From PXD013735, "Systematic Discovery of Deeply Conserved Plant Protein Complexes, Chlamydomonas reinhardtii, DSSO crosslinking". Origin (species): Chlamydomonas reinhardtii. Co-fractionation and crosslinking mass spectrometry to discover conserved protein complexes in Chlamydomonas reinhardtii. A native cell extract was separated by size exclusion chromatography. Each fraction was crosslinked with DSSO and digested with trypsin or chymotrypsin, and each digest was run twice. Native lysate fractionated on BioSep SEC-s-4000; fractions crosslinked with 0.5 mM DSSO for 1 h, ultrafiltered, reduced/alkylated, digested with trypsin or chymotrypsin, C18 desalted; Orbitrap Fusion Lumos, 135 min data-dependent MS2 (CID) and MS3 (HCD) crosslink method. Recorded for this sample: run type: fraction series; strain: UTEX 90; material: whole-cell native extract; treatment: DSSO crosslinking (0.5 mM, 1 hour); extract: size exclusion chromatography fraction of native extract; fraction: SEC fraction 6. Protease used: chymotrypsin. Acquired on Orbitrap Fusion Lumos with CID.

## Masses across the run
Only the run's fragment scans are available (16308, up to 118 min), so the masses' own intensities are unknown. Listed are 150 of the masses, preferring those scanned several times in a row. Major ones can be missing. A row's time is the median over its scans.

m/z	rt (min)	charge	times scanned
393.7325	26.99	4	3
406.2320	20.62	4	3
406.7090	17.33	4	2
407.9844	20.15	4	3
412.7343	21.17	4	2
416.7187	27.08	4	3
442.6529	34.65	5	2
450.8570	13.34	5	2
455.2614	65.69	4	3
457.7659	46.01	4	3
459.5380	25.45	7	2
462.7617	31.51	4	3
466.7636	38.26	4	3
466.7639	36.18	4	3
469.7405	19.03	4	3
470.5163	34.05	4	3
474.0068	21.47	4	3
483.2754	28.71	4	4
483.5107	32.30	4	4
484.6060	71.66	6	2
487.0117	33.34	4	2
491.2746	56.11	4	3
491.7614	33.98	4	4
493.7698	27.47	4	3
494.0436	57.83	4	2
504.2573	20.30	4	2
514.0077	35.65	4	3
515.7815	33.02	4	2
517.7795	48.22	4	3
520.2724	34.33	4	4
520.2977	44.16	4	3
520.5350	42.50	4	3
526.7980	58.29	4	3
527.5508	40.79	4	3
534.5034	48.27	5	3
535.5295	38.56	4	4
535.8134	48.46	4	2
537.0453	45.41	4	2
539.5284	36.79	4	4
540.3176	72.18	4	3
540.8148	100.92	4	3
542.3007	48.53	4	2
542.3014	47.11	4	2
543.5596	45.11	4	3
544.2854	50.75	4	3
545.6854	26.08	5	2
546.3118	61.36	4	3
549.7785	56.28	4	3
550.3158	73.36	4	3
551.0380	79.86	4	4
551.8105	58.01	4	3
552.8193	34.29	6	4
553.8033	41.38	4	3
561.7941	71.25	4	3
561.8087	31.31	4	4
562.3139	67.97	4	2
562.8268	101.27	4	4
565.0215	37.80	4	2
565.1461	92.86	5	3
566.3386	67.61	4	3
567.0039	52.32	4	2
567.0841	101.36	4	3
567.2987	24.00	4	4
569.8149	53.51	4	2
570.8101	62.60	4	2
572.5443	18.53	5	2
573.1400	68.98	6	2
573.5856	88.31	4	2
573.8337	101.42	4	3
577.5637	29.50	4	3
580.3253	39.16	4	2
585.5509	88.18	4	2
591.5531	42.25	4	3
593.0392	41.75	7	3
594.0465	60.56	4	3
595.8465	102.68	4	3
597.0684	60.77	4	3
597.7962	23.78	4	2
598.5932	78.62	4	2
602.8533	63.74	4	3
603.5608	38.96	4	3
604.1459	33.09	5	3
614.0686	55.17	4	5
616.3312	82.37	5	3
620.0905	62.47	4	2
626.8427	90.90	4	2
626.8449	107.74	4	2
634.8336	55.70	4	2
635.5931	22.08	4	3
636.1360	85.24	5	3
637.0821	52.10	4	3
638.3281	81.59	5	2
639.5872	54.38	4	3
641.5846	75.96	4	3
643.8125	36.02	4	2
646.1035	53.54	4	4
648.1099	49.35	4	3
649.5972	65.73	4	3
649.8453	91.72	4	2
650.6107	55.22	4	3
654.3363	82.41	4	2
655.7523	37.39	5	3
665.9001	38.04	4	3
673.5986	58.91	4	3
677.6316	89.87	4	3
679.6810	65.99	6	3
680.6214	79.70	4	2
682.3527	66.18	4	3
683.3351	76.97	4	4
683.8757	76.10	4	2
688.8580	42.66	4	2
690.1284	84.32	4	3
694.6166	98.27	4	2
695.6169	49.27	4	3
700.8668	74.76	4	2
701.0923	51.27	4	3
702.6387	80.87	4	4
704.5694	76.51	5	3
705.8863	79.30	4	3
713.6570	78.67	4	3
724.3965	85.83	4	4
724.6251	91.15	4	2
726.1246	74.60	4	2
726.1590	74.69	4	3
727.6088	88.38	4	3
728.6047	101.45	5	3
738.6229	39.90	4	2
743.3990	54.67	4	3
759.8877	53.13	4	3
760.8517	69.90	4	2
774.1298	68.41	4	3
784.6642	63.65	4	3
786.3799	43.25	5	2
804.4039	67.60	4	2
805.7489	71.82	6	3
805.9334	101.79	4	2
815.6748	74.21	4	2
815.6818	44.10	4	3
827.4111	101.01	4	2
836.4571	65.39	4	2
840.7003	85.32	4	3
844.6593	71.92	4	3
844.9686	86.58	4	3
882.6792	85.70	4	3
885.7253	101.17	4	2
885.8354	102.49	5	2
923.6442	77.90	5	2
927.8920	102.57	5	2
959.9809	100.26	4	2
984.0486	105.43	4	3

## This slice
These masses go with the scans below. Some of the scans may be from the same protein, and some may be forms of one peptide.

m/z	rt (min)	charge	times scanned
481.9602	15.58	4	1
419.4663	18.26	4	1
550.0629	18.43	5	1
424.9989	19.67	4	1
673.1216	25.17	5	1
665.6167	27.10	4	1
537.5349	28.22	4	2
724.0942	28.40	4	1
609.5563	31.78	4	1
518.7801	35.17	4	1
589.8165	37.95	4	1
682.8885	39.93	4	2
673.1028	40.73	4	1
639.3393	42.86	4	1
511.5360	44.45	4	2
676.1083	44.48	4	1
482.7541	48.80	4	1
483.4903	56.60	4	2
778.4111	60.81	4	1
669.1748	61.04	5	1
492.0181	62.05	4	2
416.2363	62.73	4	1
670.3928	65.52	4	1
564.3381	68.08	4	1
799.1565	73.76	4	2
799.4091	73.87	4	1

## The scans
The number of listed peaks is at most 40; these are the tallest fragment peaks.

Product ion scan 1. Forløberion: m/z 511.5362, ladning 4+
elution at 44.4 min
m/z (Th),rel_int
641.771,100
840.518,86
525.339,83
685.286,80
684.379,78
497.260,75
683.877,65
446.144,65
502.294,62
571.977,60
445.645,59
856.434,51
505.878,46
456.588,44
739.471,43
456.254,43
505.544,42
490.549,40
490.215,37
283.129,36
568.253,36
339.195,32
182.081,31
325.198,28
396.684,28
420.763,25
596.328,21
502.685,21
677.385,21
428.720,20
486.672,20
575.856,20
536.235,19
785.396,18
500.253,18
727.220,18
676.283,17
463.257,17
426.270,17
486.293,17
Peak labels: 339.195 [b7 2+], 456.254 [y12 3+], 456.588 [y12 3+ iso1], 677.385 [b7], 683.877 [y12 2+], 684.379 [y12 2+ iso1]
Putative peptide: AGVGRHVPELRVDGPVKAW
Confidence: toss-up, 60%
Competing matches: nothing close
From: Uncharacterized protein (CHLRE_16g696000v5, A0A2K3CS95), if the peptide is right

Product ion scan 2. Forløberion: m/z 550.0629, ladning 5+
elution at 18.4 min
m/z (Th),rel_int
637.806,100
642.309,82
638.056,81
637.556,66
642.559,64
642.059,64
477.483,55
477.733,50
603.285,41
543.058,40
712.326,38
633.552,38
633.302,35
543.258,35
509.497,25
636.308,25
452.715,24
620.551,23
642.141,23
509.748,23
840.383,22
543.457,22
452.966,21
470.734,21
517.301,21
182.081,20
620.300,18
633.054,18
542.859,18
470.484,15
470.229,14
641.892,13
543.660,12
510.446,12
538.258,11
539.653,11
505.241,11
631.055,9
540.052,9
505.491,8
Peak labels: 182.081 [y1], 470.229 [y8 2+], 603.285 [b15 3+], 636.308 [b16 3+], 712.326 [y6], 840.383 [y7]
Putative peptide: RGRM[+15.9949]STKEVDEQM[+15.9949]LNVQNKNSSY
Confidence: toss-up, 60%
Competing matches: nothing close
From: Tubulin beta-1/beta-2 chain (TUBB1, P04690), if the peptide is right

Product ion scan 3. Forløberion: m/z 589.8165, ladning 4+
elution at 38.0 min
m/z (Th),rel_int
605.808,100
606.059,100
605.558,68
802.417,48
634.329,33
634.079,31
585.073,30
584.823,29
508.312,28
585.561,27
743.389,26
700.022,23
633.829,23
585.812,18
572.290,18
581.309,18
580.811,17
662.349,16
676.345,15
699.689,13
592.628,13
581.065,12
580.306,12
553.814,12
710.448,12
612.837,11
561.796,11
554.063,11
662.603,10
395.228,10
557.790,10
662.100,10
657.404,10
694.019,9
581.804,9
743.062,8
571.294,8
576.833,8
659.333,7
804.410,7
Peak labels: nothing assigned
Putative peptide: unidentified

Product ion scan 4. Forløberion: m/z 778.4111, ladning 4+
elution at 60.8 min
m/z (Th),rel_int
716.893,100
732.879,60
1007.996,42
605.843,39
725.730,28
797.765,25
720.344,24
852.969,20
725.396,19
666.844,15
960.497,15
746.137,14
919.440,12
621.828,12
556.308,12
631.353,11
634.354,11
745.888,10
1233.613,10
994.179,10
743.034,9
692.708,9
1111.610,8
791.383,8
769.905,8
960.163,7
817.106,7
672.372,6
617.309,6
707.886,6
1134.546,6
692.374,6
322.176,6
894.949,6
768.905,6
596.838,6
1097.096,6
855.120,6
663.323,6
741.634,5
Peak labels: 663.323 [y5], 720.344 [y6], 791.383 [y7], 797.765 [b23 3+], 919.440 [y8], 960.163 [b27 3+], 960.497 [b27 3+ iso1]
Putative peptide: AVKNLGLAGPEVEGRQVC[+57.0215]ITVQAGNC[+57.0215]RTL
Confidence: toss-up, 60%
Competing matches: nothing close
From: Pherophorin domain-containing protein (CHLRE_24g755997v5, A0A2K3CN56), if the peptide is right

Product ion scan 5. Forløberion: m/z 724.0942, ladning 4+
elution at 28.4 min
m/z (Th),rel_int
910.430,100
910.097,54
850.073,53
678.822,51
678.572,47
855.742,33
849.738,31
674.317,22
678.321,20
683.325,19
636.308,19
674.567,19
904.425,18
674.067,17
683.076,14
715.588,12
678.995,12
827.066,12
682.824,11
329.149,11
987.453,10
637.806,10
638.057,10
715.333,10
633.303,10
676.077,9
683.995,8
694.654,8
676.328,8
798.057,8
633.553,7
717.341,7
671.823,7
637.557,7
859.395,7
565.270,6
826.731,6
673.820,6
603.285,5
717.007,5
Peak labels: 329.149 [y2], 565.270 [b14 3+], 603.285 [b15 3+], 636.308 [b16 3+], 678.995 [b17 3+], 717.007 [b18 3+], 717.341 [b12 2+], 826.731 [b21 3+], 827.066 [b21 3+ iso1], 855.742 [b22 3+], 859.395 [y7], 904.425 [b15 2+], 910.097 [b23 3+], 910.430 [b23 3+ iso1], 987.453 [y8]
Putative peptide: RGRM[+15.9949]STKEVDEQM[+15.9949]LNVQNKNSSYF
Confidence: very likely, 90%
Competing matches: nothing close
From: Tubulin beta-1/beta-2 chain (TUBB1, P04690)

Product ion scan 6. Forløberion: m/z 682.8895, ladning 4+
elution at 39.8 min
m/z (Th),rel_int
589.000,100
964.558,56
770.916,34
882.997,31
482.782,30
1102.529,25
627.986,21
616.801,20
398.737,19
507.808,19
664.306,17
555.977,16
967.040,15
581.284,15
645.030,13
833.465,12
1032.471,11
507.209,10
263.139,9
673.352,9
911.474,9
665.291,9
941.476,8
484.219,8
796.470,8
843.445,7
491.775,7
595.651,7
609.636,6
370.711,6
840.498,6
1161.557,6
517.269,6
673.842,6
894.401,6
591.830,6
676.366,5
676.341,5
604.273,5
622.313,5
Peak labels: 398.737 [y8 2+], 482.782 [y10 2+], 555.977 [b16 3+], 589.000 [b17 3+], 645.030 [b19 3+], 796.470 [y8], 833.465 [b16 2+], 882.997 [b17 2+], 964.558 [y10], 967.040 [b19 2+]
Putative peptide: APVHRKPDVPVNAGQVVPAPPAAARTL
Confidence: toss-up, 60%
Competing matches: nothing close
From: Mitochondrial NADH:ubiquinone oxidoreductase 32 kDa subunit (Gclp1, Q6S7R7), if the peptide is right

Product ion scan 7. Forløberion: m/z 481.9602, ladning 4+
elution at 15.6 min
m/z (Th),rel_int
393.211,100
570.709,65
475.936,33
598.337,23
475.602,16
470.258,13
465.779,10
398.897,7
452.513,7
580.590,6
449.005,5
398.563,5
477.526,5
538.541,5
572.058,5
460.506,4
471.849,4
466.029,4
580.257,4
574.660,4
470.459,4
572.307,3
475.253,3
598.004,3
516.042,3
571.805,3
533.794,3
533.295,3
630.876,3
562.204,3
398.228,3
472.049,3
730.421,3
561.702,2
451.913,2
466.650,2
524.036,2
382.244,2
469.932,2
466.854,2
Peak labels: 393.211 [y6 2+], 561.702 [b10-H2O 2+], 562.204 [b10-NH3 2+], 570.709 [b10 2+], 580.257 [y14 3+], 580.590 [y14 3+ iso1]
Putative peptide: DAKNM[+15.9949]M[+15.9949]C[+57.0215]AADPRHGRY
Confidence: toss-up, 60%
Competing matches: nothing close
From: Tubulin beta-1/beta-2 chain (TUBB1, P04690), if the peptide is right

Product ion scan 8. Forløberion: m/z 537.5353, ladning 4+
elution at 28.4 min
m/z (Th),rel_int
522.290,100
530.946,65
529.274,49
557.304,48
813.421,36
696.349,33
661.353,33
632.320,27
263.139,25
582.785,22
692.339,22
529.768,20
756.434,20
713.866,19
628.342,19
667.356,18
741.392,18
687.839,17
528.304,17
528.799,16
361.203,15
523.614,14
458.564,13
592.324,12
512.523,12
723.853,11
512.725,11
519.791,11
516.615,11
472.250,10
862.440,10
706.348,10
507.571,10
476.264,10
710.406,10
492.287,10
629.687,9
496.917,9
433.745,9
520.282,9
Peak labels: 361.203 [y6 2+], 433.745 [b8-H2O 2+], 492.287 [b9 2+], 530.946 [y14 3+], 557.304 [b5], 582.785 [y10 2+], 592.324 [b11 2+], 628.342 [b6], 632.320 [y11 2+], 661.353 [b18 3+], 687.839 [y12-NH3 2+], 696.349 [y12 2+], 713.866 [b13 2+], 756.434 [b7]
Putative peptide: TRAVEAKQVAEQDAERAKF
Confidence: very likely, 90%
Competing matches: nothing close
From: Prohibitin (CHLRE_12g519350v5, A8J633)

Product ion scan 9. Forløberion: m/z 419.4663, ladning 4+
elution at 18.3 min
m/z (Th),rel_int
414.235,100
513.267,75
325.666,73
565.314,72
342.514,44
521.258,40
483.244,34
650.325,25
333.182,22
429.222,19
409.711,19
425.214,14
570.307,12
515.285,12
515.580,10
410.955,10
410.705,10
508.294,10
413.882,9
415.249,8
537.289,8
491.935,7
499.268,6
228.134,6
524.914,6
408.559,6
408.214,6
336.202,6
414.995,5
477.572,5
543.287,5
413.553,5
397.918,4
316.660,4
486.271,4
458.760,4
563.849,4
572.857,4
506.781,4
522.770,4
Peak labels: 228.134 [b2], 316.660 [b6-NH3 2+], 325.666 [y5 2+], 342.514 [b10 3+], 409.711 [y7 2+], 425.214 [y3], 429.222 [b8 2+], 483.244 [y13 3+], 513.267 [b10 2+], 521.258 [y14 3+], 650.325 [y5]
Putative peptide: LNLHGNAHPAPQSRY
Confidence: very likely, 90%
Competing matches: nothing close
From: Uncharacterized protein (CHLRE_12g509750v5, A8IKI9)

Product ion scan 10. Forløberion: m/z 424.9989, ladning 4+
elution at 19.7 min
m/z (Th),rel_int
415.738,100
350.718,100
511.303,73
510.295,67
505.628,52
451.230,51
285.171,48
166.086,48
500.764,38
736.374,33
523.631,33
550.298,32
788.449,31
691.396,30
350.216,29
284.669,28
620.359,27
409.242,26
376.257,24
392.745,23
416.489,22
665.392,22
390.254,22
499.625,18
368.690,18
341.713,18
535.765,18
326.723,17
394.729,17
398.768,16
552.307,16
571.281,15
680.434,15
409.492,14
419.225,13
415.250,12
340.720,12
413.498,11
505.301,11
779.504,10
Peak labels: 166.086 [y1], 340.720 [b6-NH3 2+], 390.254 [b7-NH3 2+], 398.768 [b7 2+], 451.230 [y8 2+], 500.764 [y9 2+], 511.303 [b14 3+], 523.631 [y14 3+], 550.298 [y10 2+], 680.434 [b6-NH3], 779.504 [b7-NH3]
Putative peptide: KIKEVVVPNKHSTAF
Confidence: very likely, 90%
Competing matches: nothing close
From: Mitochondrial NADH:ubiquinone oxidoreductase 32 kDa subunit (Gclp1, Q6S7R7)

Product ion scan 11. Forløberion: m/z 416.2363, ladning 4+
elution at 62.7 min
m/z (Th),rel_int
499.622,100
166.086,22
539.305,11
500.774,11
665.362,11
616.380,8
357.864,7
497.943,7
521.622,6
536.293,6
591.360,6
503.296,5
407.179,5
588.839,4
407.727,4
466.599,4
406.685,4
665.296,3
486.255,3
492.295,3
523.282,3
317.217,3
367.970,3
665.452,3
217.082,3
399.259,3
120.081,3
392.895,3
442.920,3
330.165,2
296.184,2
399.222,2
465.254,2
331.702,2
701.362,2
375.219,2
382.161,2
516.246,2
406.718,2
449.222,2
Peak labels: 120.081 [immonium F], 166.086 [y1], 296.184 [y5 2+], 331.702 [y6 2+], 357.864 [b10 3+], 442.920 [b12 3+], 465.254 [b8 2+], 466.599 [b13 3+], 492.295 [y4], 499.622 [b14 3+], 500.774 [b9 2+], 536.293 [b10 2+], 591.360 [y5]
Putative peptide: KTRLTEAEAAVRAVF
Confidence: very likely, 90%
Competing matches: nothing close
From: Uncharacterized protein (CHLRE_16g696000v5, A0A2K3CS95)

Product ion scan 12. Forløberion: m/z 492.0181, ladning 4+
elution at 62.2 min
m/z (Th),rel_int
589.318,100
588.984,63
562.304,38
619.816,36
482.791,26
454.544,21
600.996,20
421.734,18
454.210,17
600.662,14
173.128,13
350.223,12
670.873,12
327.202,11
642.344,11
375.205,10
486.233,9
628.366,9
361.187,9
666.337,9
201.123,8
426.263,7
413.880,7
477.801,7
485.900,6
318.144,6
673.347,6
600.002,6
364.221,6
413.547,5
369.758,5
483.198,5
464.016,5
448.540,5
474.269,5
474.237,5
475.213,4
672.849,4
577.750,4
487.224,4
Peak labels: 173.128 [a2], 201.123 [b2], 364.221 [b7 2+], 375.205 [y10 3+], 413.547 [y11 3+], 413.880 [y11 3+ iso1], 421.734 [b8 2+], 562.304 [y10 2+], 588.984 [y16 3+], 589.318 [y16 3+ iso1], 600.662 [b17 3+], 600.996 [b17 3+ iso1], 619.816 [y11 2+], 628.366 [b6]
Putative peptide: SLLKDAVDPARSGRGIYF
Confidence: very likely, 90%
Competing matches: nothing close
From: SAC domain-containing protein (CHLRE_09g388750v5, A0A2K3DDN4)

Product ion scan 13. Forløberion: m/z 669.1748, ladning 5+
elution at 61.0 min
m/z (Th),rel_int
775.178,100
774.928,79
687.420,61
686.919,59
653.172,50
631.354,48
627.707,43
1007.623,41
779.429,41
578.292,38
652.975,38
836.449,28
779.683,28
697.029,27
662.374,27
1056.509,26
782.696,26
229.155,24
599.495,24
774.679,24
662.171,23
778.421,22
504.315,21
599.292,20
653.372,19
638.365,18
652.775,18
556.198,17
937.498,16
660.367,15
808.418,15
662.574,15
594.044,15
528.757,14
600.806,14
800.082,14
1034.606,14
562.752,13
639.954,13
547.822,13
Peak labels: nothing assigned
Putative peptide: no confident match

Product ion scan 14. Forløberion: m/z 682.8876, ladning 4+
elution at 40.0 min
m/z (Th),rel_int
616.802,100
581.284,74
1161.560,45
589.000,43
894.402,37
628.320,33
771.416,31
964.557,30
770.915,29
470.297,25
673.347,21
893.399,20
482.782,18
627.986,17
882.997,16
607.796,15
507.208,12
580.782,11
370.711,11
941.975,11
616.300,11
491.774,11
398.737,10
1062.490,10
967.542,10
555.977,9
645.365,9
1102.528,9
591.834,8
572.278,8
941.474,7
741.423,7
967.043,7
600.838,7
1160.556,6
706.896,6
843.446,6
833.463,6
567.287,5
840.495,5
Peak labels: 398.737 [y8 2+], 482.782 [y10 2+], 555.977 [b16 3+], 589.000 [b17 3+], 833.463 [b16 2+], 882.997 [b17 2+], 964.557 [y10], 967.043 [b19 2+], 967.542 [b19 2+ iso1]
Putative peptide: APVHRKPDVPVNAGQVVPAPPAAARTL
Confidence: toss-up, 60%
Competing matches: nothing close
From: Mitochondrial NADH:ubiquinone oxidoreductase 32 kDa subunit (Gclp1, Q6S7R7), if the peptide is right

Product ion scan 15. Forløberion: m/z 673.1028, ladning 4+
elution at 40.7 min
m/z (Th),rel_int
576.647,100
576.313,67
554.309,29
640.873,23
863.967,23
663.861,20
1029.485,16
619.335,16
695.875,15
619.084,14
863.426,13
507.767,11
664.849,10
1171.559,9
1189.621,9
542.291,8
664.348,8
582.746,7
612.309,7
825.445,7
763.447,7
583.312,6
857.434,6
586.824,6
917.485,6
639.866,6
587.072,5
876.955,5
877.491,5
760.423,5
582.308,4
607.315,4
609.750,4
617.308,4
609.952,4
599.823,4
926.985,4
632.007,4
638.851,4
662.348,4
Peak labels: 554.309 [y15 3+], 586.824 [y21 4+], 587.072 [y21 4+ iso1], 619.084 [y22 4+], 619.335 [y22 4+ iso1], 638.851 [y11 2+], 695.875 [y12 2+], 763.447 [y6], 857.434 [b7], 877.491 [y7], 1029.485 [b9], 1171.559 [b11]
Putative peptide: TDEERLIGDAAKNQATVNPKRTVY
Confidence: very likely, 90%
Competing matches: nothing close
From: Uncharacterized protein (CHLRE_02g080700v5, A8I7T8)

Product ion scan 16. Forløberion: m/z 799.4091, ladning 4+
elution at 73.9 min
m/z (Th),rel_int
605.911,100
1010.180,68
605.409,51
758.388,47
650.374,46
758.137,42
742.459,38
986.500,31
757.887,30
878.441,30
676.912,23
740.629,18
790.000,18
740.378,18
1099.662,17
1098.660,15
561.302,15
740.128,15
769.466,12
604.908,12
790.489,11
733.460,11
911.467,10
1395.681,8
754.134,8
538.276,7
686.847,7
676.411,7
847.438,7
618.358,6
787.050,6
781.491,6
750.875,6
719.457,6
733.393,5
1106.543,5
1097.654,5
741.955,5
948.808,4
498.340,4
Peak labels: 561.302 [y5], 686.847 [b14 2+], 750.875 [b15 2+], 847.438 [y16 2+], 878.441 [b26 3+], 911.467 [y17 2+], 948.808 [b28 3+], 986.500 [b29 3+], 1010.180 [b30 3+], 1106.543 [y21 2+]
Putative peptide: RGVGAALDELGSM[+15.9949]VQGPQGSVKDHVQPNLAF with an M+1 precursor
Confidence: toss-up, 60%
Competing matches: nothing close
From: Mitochondrial NADH:ubiquinone oxidoreductase 32 kDa subunit (Gclp1, Q6S7R7), if the peptide is right

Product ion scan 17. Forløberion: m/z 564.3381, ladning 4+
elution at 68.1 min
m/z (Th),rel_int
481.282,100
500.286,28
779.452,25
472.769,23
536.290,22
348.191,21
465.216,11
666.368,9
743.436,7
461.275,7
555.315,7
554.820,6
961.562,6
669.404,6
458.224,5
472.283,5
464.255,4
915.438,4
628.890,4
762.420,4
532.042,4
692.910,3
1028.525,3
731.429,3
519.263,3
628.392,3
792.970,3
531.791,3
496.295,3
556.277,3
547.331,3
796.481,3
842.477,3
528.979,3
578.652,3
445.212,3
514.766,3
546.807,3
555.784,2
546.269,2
Peak labels: 528.979 [y14 3+], 628.392 [y11 2+], 628.890 [y11 2+ iso1], 669.404 [b7], 692.910 [y12 2+], 743.436 [y13 2+], 792.970 [y14 2+]
Putative peptide: RIAATGVVTELDADVRVVKKL with an M+1 precursor
Confidence: toss-up, 60%
Competing matches: nothing close
From: Bms1-type G domain-containing protein (CHLRE_10g445600v5, A0A2K3DAU6), if the peptide is right

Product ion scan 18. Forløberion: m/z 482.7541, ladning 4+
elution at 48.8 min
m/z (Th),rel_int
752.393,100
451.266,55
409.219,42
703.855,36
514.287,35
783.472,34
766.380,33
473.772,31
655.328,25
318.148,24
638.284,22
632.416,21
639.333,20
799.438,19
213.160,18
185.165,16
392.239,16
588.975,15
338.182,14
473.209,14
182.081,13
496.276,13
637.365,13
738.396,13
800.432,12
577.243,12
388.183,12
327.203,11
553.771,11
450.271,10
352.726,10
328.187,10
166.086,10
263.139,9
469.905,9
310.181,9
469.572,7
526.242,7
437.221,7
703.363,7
Peak labels: 182.081 [y1], 310.181 [y5 2+], 338.182 [y2], 409.219 [y3], 437.221 [b12 3+], 469.572 [b13 3+], 469.905 [b13 3+ iso1], 655.328 [b12 2+], 703.855 [b13 2+]
Putative peptide: AVRDGPVDRLDDPLARY
Confidence: very likely, 90%
Competing matches: nothing close
From: Uncharacterized protein (CHLRE_01g011450v5, A0A2K3E5F8)

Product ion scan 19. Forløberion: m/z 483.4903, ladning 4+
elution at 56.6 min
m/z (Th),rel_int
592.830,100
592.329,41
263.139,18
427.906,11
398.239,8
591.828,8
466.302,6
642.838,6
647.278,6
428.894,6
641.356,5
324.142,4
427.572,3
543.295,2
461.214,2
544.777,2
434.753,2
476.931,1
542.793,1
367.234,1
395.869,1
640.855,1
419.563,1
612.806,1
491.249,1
Peak labels: 324.142 [y6 2+], 395.869 [b10 3+], 428.894 [b11 3+], 461.214 [y4], 544.777 [b9 2+], 642.838 [b11 2+], 647.278 [y6]
Putative peptide: DRFRGVLDEPVGEGTHF
Confidence: very likely, 90%
Competing matches: nothing close
From: Prohibitin (CHLRE_12g519350v5, A8J633)

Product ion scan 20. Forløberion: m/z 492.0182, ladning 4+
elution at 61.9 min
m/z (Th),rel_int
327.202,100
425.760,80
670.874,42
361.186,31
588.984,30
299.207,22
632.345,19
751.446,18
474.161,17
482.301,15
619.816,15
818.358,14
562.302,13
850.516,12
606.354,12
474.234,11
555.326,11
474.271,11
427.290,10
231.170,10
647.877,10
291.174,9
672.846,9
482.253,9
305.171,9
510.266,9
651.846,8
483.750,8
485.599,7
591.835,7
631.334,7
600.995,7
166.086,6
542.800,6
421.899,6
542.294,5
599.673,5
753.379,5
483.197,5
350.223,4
Same precursor as scan 12 and at about the same time. The peaks in common include scan 12's y10 2+, y11 2+ and y16 3+.
Peak labels: 166.086 [y1], 562.302 [y10 2+], 588.984 [y16 3+], 619.816 [y11 2+], 753.379 [y14-H2O 2+]
Putative peptide: SLLKDAVDPARSGRGIYF
Confidence: toss-up, 60%
Competing matches: nothing close
From: SAC domain-containing protein (CHLRE_09g388750v5, A0A2K3DDN4), if the peptide is right

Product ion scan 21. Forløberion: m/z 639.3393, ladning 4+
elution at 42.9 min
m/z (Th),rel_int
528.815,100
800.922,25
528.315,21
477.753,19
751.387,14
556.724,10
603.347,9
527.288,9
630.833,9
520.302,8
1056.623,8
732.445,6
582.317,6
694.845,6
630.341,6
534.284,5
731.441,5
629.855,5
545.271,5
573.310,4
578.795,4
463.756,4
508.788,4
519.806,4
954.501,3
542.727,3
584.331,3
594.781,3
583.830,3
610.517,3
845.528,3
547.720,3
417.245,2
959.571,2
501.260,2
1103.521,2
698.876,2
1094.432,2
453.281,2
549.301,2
Peak labels: 477.753 [b10 2+], 501.260 [y13 3+], 527.288 [b11 2+], 534.284 [y14 3+], 583.830 [b12 2+], 584.331 [b12 2+ iso1], 694.845 [y12 2+], 698.876 [b14 2+], 751.387 [y13 2+], 800.922 [y14 2+], 954.501 [b10]
Putative peptide: DGKAIAANNVVLETPPNADKRM[+15.9949]TL
Confidence: toss-up, 60%
Competing matches: nothing close
From: Pherophorin domain-containing protein (CHLRE_24g755997v5, A0A2K3CN56), if the peptide is right

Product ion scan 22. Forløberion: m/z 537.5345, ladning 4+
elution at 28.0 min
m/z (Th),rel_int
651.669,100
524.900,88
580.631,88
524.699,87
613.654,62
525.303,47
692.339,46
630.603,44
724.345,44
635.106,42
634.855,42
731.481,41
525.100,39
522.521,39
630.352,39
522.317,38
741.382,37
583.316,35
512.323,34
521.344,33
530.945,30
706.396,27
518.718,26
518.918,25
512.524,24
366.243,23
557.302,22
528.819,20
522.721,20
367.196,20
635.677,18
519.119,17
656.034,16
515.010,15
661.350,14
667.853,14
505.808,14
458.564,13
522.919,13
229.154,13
The same precursor as scan 8 and at about the same time. The peaks in common include scan 8's b5, b18 3+ and y14 3+.
Peak labels: 530.945 [y14 3+], 557.302 [b5], 583.316 [b11-H2O 2+], 661.350 [b18 3+]
Putative peptide: TRAVEAKQVAEQDAERAKF
Confidence: toss-up, 60%
Competing matches: nothing close
From: Prohibitin (CHLRE_12g519350v5, A8J633), if the peptide is right

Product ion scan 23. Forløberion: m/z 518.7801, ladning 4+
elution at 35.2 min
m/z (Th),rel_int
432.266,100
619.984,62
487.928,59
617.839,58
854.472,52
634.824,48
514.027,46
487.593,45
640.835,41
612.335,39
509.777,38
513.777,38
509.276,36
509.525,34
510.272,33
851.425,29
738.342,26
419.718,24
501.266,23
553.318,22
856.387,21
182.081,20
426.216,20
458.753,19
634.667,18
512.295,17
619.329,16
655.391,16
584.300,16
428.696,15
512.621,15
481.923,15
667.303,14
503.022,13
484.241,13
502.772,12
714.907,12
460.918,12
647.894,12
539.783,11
Peak labels: 501.266 [b10-NH3 2+], 509.777 [b10 2+], 513.777 [parent-H2O 4+], 514.027 [parent-NH3 4+], 584.300 [y10 2+], 619.329 [y17 3+], 634.824 [y11 2+]
Putative peptide: TIKSGTTLTDLSM[+15.9949]DKTKTL with an M+2 precursor
Confidence: toss-up, 60%
Competing matches: nothing close
From: Pherophorin domain-containing protein (CHLRE_24g755997v5, A0A2K3CN56), if the peptide is right

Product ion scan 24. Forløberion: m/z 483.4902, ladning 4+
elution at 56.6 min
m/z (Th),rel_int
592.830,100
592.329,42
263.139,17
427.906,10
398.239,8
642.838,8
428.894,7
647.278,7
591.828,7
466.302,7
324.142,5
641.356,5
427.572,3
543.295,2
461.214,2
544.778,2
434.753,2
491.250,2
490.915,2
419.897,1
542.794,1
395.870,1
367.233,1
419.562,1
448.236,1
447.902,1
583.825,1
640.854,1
The same precursor as scan 19 and at about the same time. Shared peaks include scan 19's b9 2+, b10 3+, b11 2+, b11 3+, y4, y6 and y6 2+.
Peak labels: 324.142 [y6 2+], 395.870 [b10 3+], 428.894 [b11 3+], 447.902 [b12 3+], 448.236 [b12 3+ iso1], 461.214 [y4], 490.915 [b13 3+], 491.250 [b13 3+ iso1], 544.778 [b9 2+], 642.838 [b11 2+], 647.278 [y6]
Putative peptide: DRFRGVLDEPVGEGTHF
Confidence: very likely, 90%
Competing matches: nothing close
From: Prohibitin (CHLRE_12g519350v5, A8J633)

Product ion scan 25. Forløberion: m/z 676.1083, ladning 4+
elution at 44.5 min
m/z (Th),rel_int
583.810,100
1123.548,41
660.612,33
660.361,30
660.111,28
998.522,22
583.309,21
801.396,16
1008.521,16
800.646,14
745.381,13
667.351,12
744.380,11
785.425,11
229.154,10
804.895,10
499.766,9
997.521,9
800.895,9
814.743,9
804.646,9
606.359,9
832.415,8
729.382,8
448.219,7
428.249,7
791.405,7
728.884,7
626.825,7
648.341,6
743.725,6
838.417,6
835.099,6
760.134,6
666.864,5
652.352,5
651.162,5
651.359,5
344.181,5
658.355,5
Peak labels: 652.352 [b18 3+], 660.111 [parent-CH4SO 4+], 660.361 [parent-CH4SO 4+ iso1], 660.612 [parent-CH4SO 4+ iso2], 728.884 [b13 2+], 729.382 [y7-H2O], 785.425 [b14 2+], 814.743 [b23 3+], 835.099 [y23 3+]
Putative peptide: VVM[+15.9949]KAEQERNAAIIKAEGESEAAKL
Confidence: toss-up, 55%
Competing matches: nothing close
From: Prohibitin (CHLRE_12g519350v5, A8J633), if the peptide is right

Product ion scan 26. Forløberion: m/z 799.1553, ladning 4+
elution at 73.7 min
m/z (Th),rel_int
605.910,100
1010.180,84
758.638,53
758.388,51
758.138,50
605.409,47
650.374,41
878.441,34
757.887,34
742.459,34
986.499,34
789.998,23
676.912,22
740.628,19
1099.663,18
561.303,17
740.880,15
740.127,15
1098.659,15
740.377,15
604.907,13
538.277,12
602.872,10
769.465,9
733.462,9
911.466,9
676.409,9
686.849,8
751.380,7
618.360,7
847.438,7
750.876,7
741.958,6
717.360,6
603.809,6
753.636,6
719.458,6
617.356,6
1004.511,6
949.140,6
Peak labels: 561.303 [y5], 686.849 [b14 2+], 750.876 [b15 2+], 751.380 [b15 2+ iso1], 847.438 [y16 2+], 878.441 [b26 3+], 911.466 [y17 2+], 986.499 [b29 3+], 1010.180 [b30 3+]
Putative peptide: RGVGAALDELGSM[+15.9949]VQGPQGSVKDHVQPNLAF
Confidence: toss-up, 60%
Competing matches: nothing close
From: Mitochondrial NADH:ubiquinone oxidoreductase 32 kDa subunit (Gclp1, Q6S7R7), if the peptide is right

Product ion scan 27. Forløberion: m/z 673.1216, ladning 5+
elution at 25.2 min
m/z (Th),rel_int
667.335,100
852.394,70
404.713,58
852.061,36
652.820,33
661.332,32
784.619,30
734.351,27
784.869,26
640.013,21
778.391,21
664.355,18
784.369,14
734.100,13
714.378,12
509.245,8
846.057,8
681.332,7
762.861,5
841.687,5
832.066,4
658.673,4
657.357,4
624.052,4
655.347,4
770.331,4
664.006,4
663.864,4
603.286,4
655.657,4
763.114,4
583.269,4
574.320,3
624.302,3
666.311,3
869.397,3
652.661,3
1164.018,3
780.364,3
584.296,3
Peak labels: 404.713 [y7 2+], 583.269 [y5], 770.331 [b7], 778.391 [y21 3+], 852.061 [b23 3+], 852.394 [b23 3+ iso1], 869.397 [b8]
Putative peptide: VQSNPDEVC[+57.0215]PAGWKPGDKTM[+15.9949]KPDPKGSKEY
Confidence: toss-up, 60%
Competing matches: nothing close
From: Peroxiredoxin (thioredoxin peroxidase, Q9FE86), if the peptide is right

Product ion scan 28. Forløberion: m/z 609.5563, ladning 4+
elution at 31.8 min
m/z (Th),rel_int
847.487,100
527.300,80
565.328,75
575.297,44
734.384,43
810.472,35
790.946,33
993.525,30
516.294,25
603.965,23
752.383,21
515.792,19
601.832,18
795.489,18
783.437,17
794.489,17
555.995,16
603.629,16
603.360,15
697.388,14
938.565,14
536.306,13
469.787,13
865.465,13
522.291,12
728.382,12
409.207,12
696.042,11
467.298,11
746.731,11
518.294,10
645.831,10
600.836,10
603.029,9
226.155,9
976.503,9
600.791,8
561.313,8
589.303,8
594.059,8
Peak labels: nothing assigned
Putative peptide: no reliable match

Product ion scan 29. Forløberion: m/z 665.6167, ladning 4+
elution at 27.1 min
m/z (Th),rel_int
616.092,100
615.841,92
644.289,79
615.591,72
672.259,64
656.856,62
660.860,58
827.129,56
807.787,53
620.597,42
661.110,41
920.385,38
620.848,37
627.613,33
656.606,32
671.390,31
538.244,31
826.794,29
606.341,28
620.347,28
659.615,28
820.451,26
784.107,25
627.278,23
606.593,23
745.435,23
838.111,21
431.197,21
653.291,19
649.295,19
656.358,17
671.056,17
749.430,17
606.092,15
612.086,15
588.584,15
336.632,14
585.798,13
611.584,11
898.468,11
Peak labels: 585.798 [y14 2+], 606.341 [b6-H2O], 649.295 [y8], 661.110 [parent-H2O 4+], 671.056 [b21 3+], 671.390 [b21 3+ iso1], 745.435 [b15 2+], 784.107 [b26 3+], 807.787 [b27 3+], 826.794 [b28 3+], 827.129 [b28 3+ iso1]
Putative peptide: RLAPADKLPSRAAAAPGKAPAPGGGAAGY
Confidence: toss-up, 60%
Competing matches: nothing close
From: Uncharacterized protein (CHLRE_16g696000v5, A0A2K3CS95), if the peptide is right

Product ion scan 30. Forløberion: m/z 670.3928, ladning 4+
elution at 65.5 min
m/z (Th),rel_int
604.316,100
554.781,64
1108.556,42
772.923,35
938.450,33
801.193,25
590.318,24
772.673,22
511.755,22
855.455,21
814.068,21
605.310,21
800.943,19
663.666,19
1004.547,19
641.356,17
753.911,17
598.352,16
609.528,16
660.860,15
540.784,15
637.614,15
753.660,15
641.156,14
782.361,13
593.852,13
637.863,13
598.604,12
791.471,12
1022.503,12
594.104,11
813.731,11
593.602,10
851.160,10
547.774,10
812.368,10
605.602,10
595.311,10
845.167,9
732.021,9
Peak labels: 791.471 [y16 2+]
Putative peptide: KGTGLVGVVASGAPGKAGKVVDALTAKVQ
Confidence: long shot, 30%
Competing matches: nothing close
From: Uncharacterized protein (CHLRE_12g509750v5, A8IKI9), if the peptide is right

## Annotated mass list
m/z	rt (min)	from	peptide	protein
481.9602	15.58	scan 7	DAKNM[+15.9949]M[+15.9949]C[+57.0215]AADPRHGRY (uncertain)	TUBB1, if the peptide is right
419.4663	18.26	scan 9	LNLHGNAHPAPQSRY	Uncharacterized protein (A8IKI9)
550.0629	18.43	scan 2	RGRM[+15.9949]STKEVDEQM[+15.9949]LNVQNKNSSY (uncertain)	TUBB1, if the peptide is right
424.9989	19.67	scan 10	KIKEVVVPNKHSTAF	Gclp1
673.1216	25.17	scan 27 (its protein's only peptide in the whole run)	VQSNPDEVC[+57.0215]PAGWKPGDKTM[+15.9949]KPDPKGSKEY (uncertain)	thioredoxin peroxidase, if the peptide is right (rests on one peptide)
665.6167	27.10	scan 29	RLAPADKLPSRAAAAPGKAPAPGGGAAGY (uncertain)	Uncharacterized protein (A0A2K3CS95), if the peptide is right
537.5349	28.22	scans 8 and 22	TRAVEAKQVAEQDAERAKF	Prohibitin (A8J633)
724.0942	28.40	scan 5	RGRM[+15.9949]STKEVDEQM[+15.9949]LNVQNKNSSYF	TUBB1
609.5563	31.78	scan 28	no label	-
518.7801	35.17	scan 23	TIKSGTTLTDLSM[+15.9949]DKTKTL with an M+2 precursor (uncertain)	Pherophorin domain-containing protein (A0A2K3CN56), if the peptide is right
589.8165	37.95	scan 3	no label	-
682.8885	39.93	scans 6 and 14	APVHRKPDVPVNAGQVVPAPPAAARTL (uncertain)	Gclp1, if the peptide is right
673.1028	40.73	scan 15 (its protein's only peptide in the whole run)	TDEERLIGDAAKNQATVNPKRTVY	Uncharacterized protein (A8I7T8) (rests on one peptide)
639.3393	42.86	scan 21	DGKAIAANNVVLETPPNADKRM[+15.9949]TL (uncertain)	Pherophorin domain-containing protein (A0A2K3CN56), if the peptide is right
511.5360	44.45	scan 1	AGVGRHVPELRVDGPVKAW (uncertain)	Uncharacterized protein (A0A2K3CS95), if the peptide is right
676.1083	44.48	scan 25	VVM[+15.9949]KAEQERNAAIIKAEGESEAAKL (uncertain)	Prohibitin (A8J633), if the peptide is right
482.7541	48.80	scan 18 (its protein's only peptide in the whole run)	AVRDGPVDRLDDPLARY	Uncharacterized protein (A0A2K3E5F8) (rests on one peptide)
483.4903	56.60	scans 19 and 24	DRFRGVLDEPVGEGTHF	Prohibitin (A8J633)
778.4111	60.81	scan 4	AVKNLGLAGPEVEGRQVC[+57.0215]ITVQAGNC[+57.0215]RTL (uncertain)	Pherophorin domain-containing protein (A0A2K3CN56), if the peptide is right
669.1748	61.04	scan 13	no label	-
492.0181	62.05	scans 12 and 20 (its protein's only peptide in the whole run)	SLLKDAVDPARSGRGIYF	SAC domain-containing protein (A0A2K3DDN4) (rests on one peptide)
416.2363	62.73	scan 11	KTRLTEAEAAVRAVF	Uncharacterized protein (A0A2K3CS95)
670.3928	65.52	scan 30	KGTGLVGVVASGAPGKAGKVVDALTAKVQ (only a guess)	Uncharacterized protein (A8IKI9), if the peptide is right
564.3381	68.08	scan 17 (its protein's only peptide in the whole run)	RIAATGVVTELDADVRVVKKL with an M+1 precursor (uncertain)	Bms1-type G domain-containing protein (A0A2K3DAU6), if the peptide is right (rests on one peptide)
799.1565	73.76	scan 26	RGVGAALDELGSM[+15.9949]VQGPQGSVKDHVQPNLAF (uncertain)	Gclp1, if the peptide is right
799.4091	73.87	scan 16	RGVGAALDELGSM[+15.9949]VQGPQGSVKDHVQPNLAF with an M+1 precursor (uncertain)	Gclp1, if the peptide is right

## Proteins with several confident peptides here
- Scans 8, 19 and 24: 2 peptides of Prohibitin (CHLRE_12g519350v5, A8J633). These scans cover residues 48-64 and 188-206 of its 282 residues. Scans 22 and 25 may belong here too.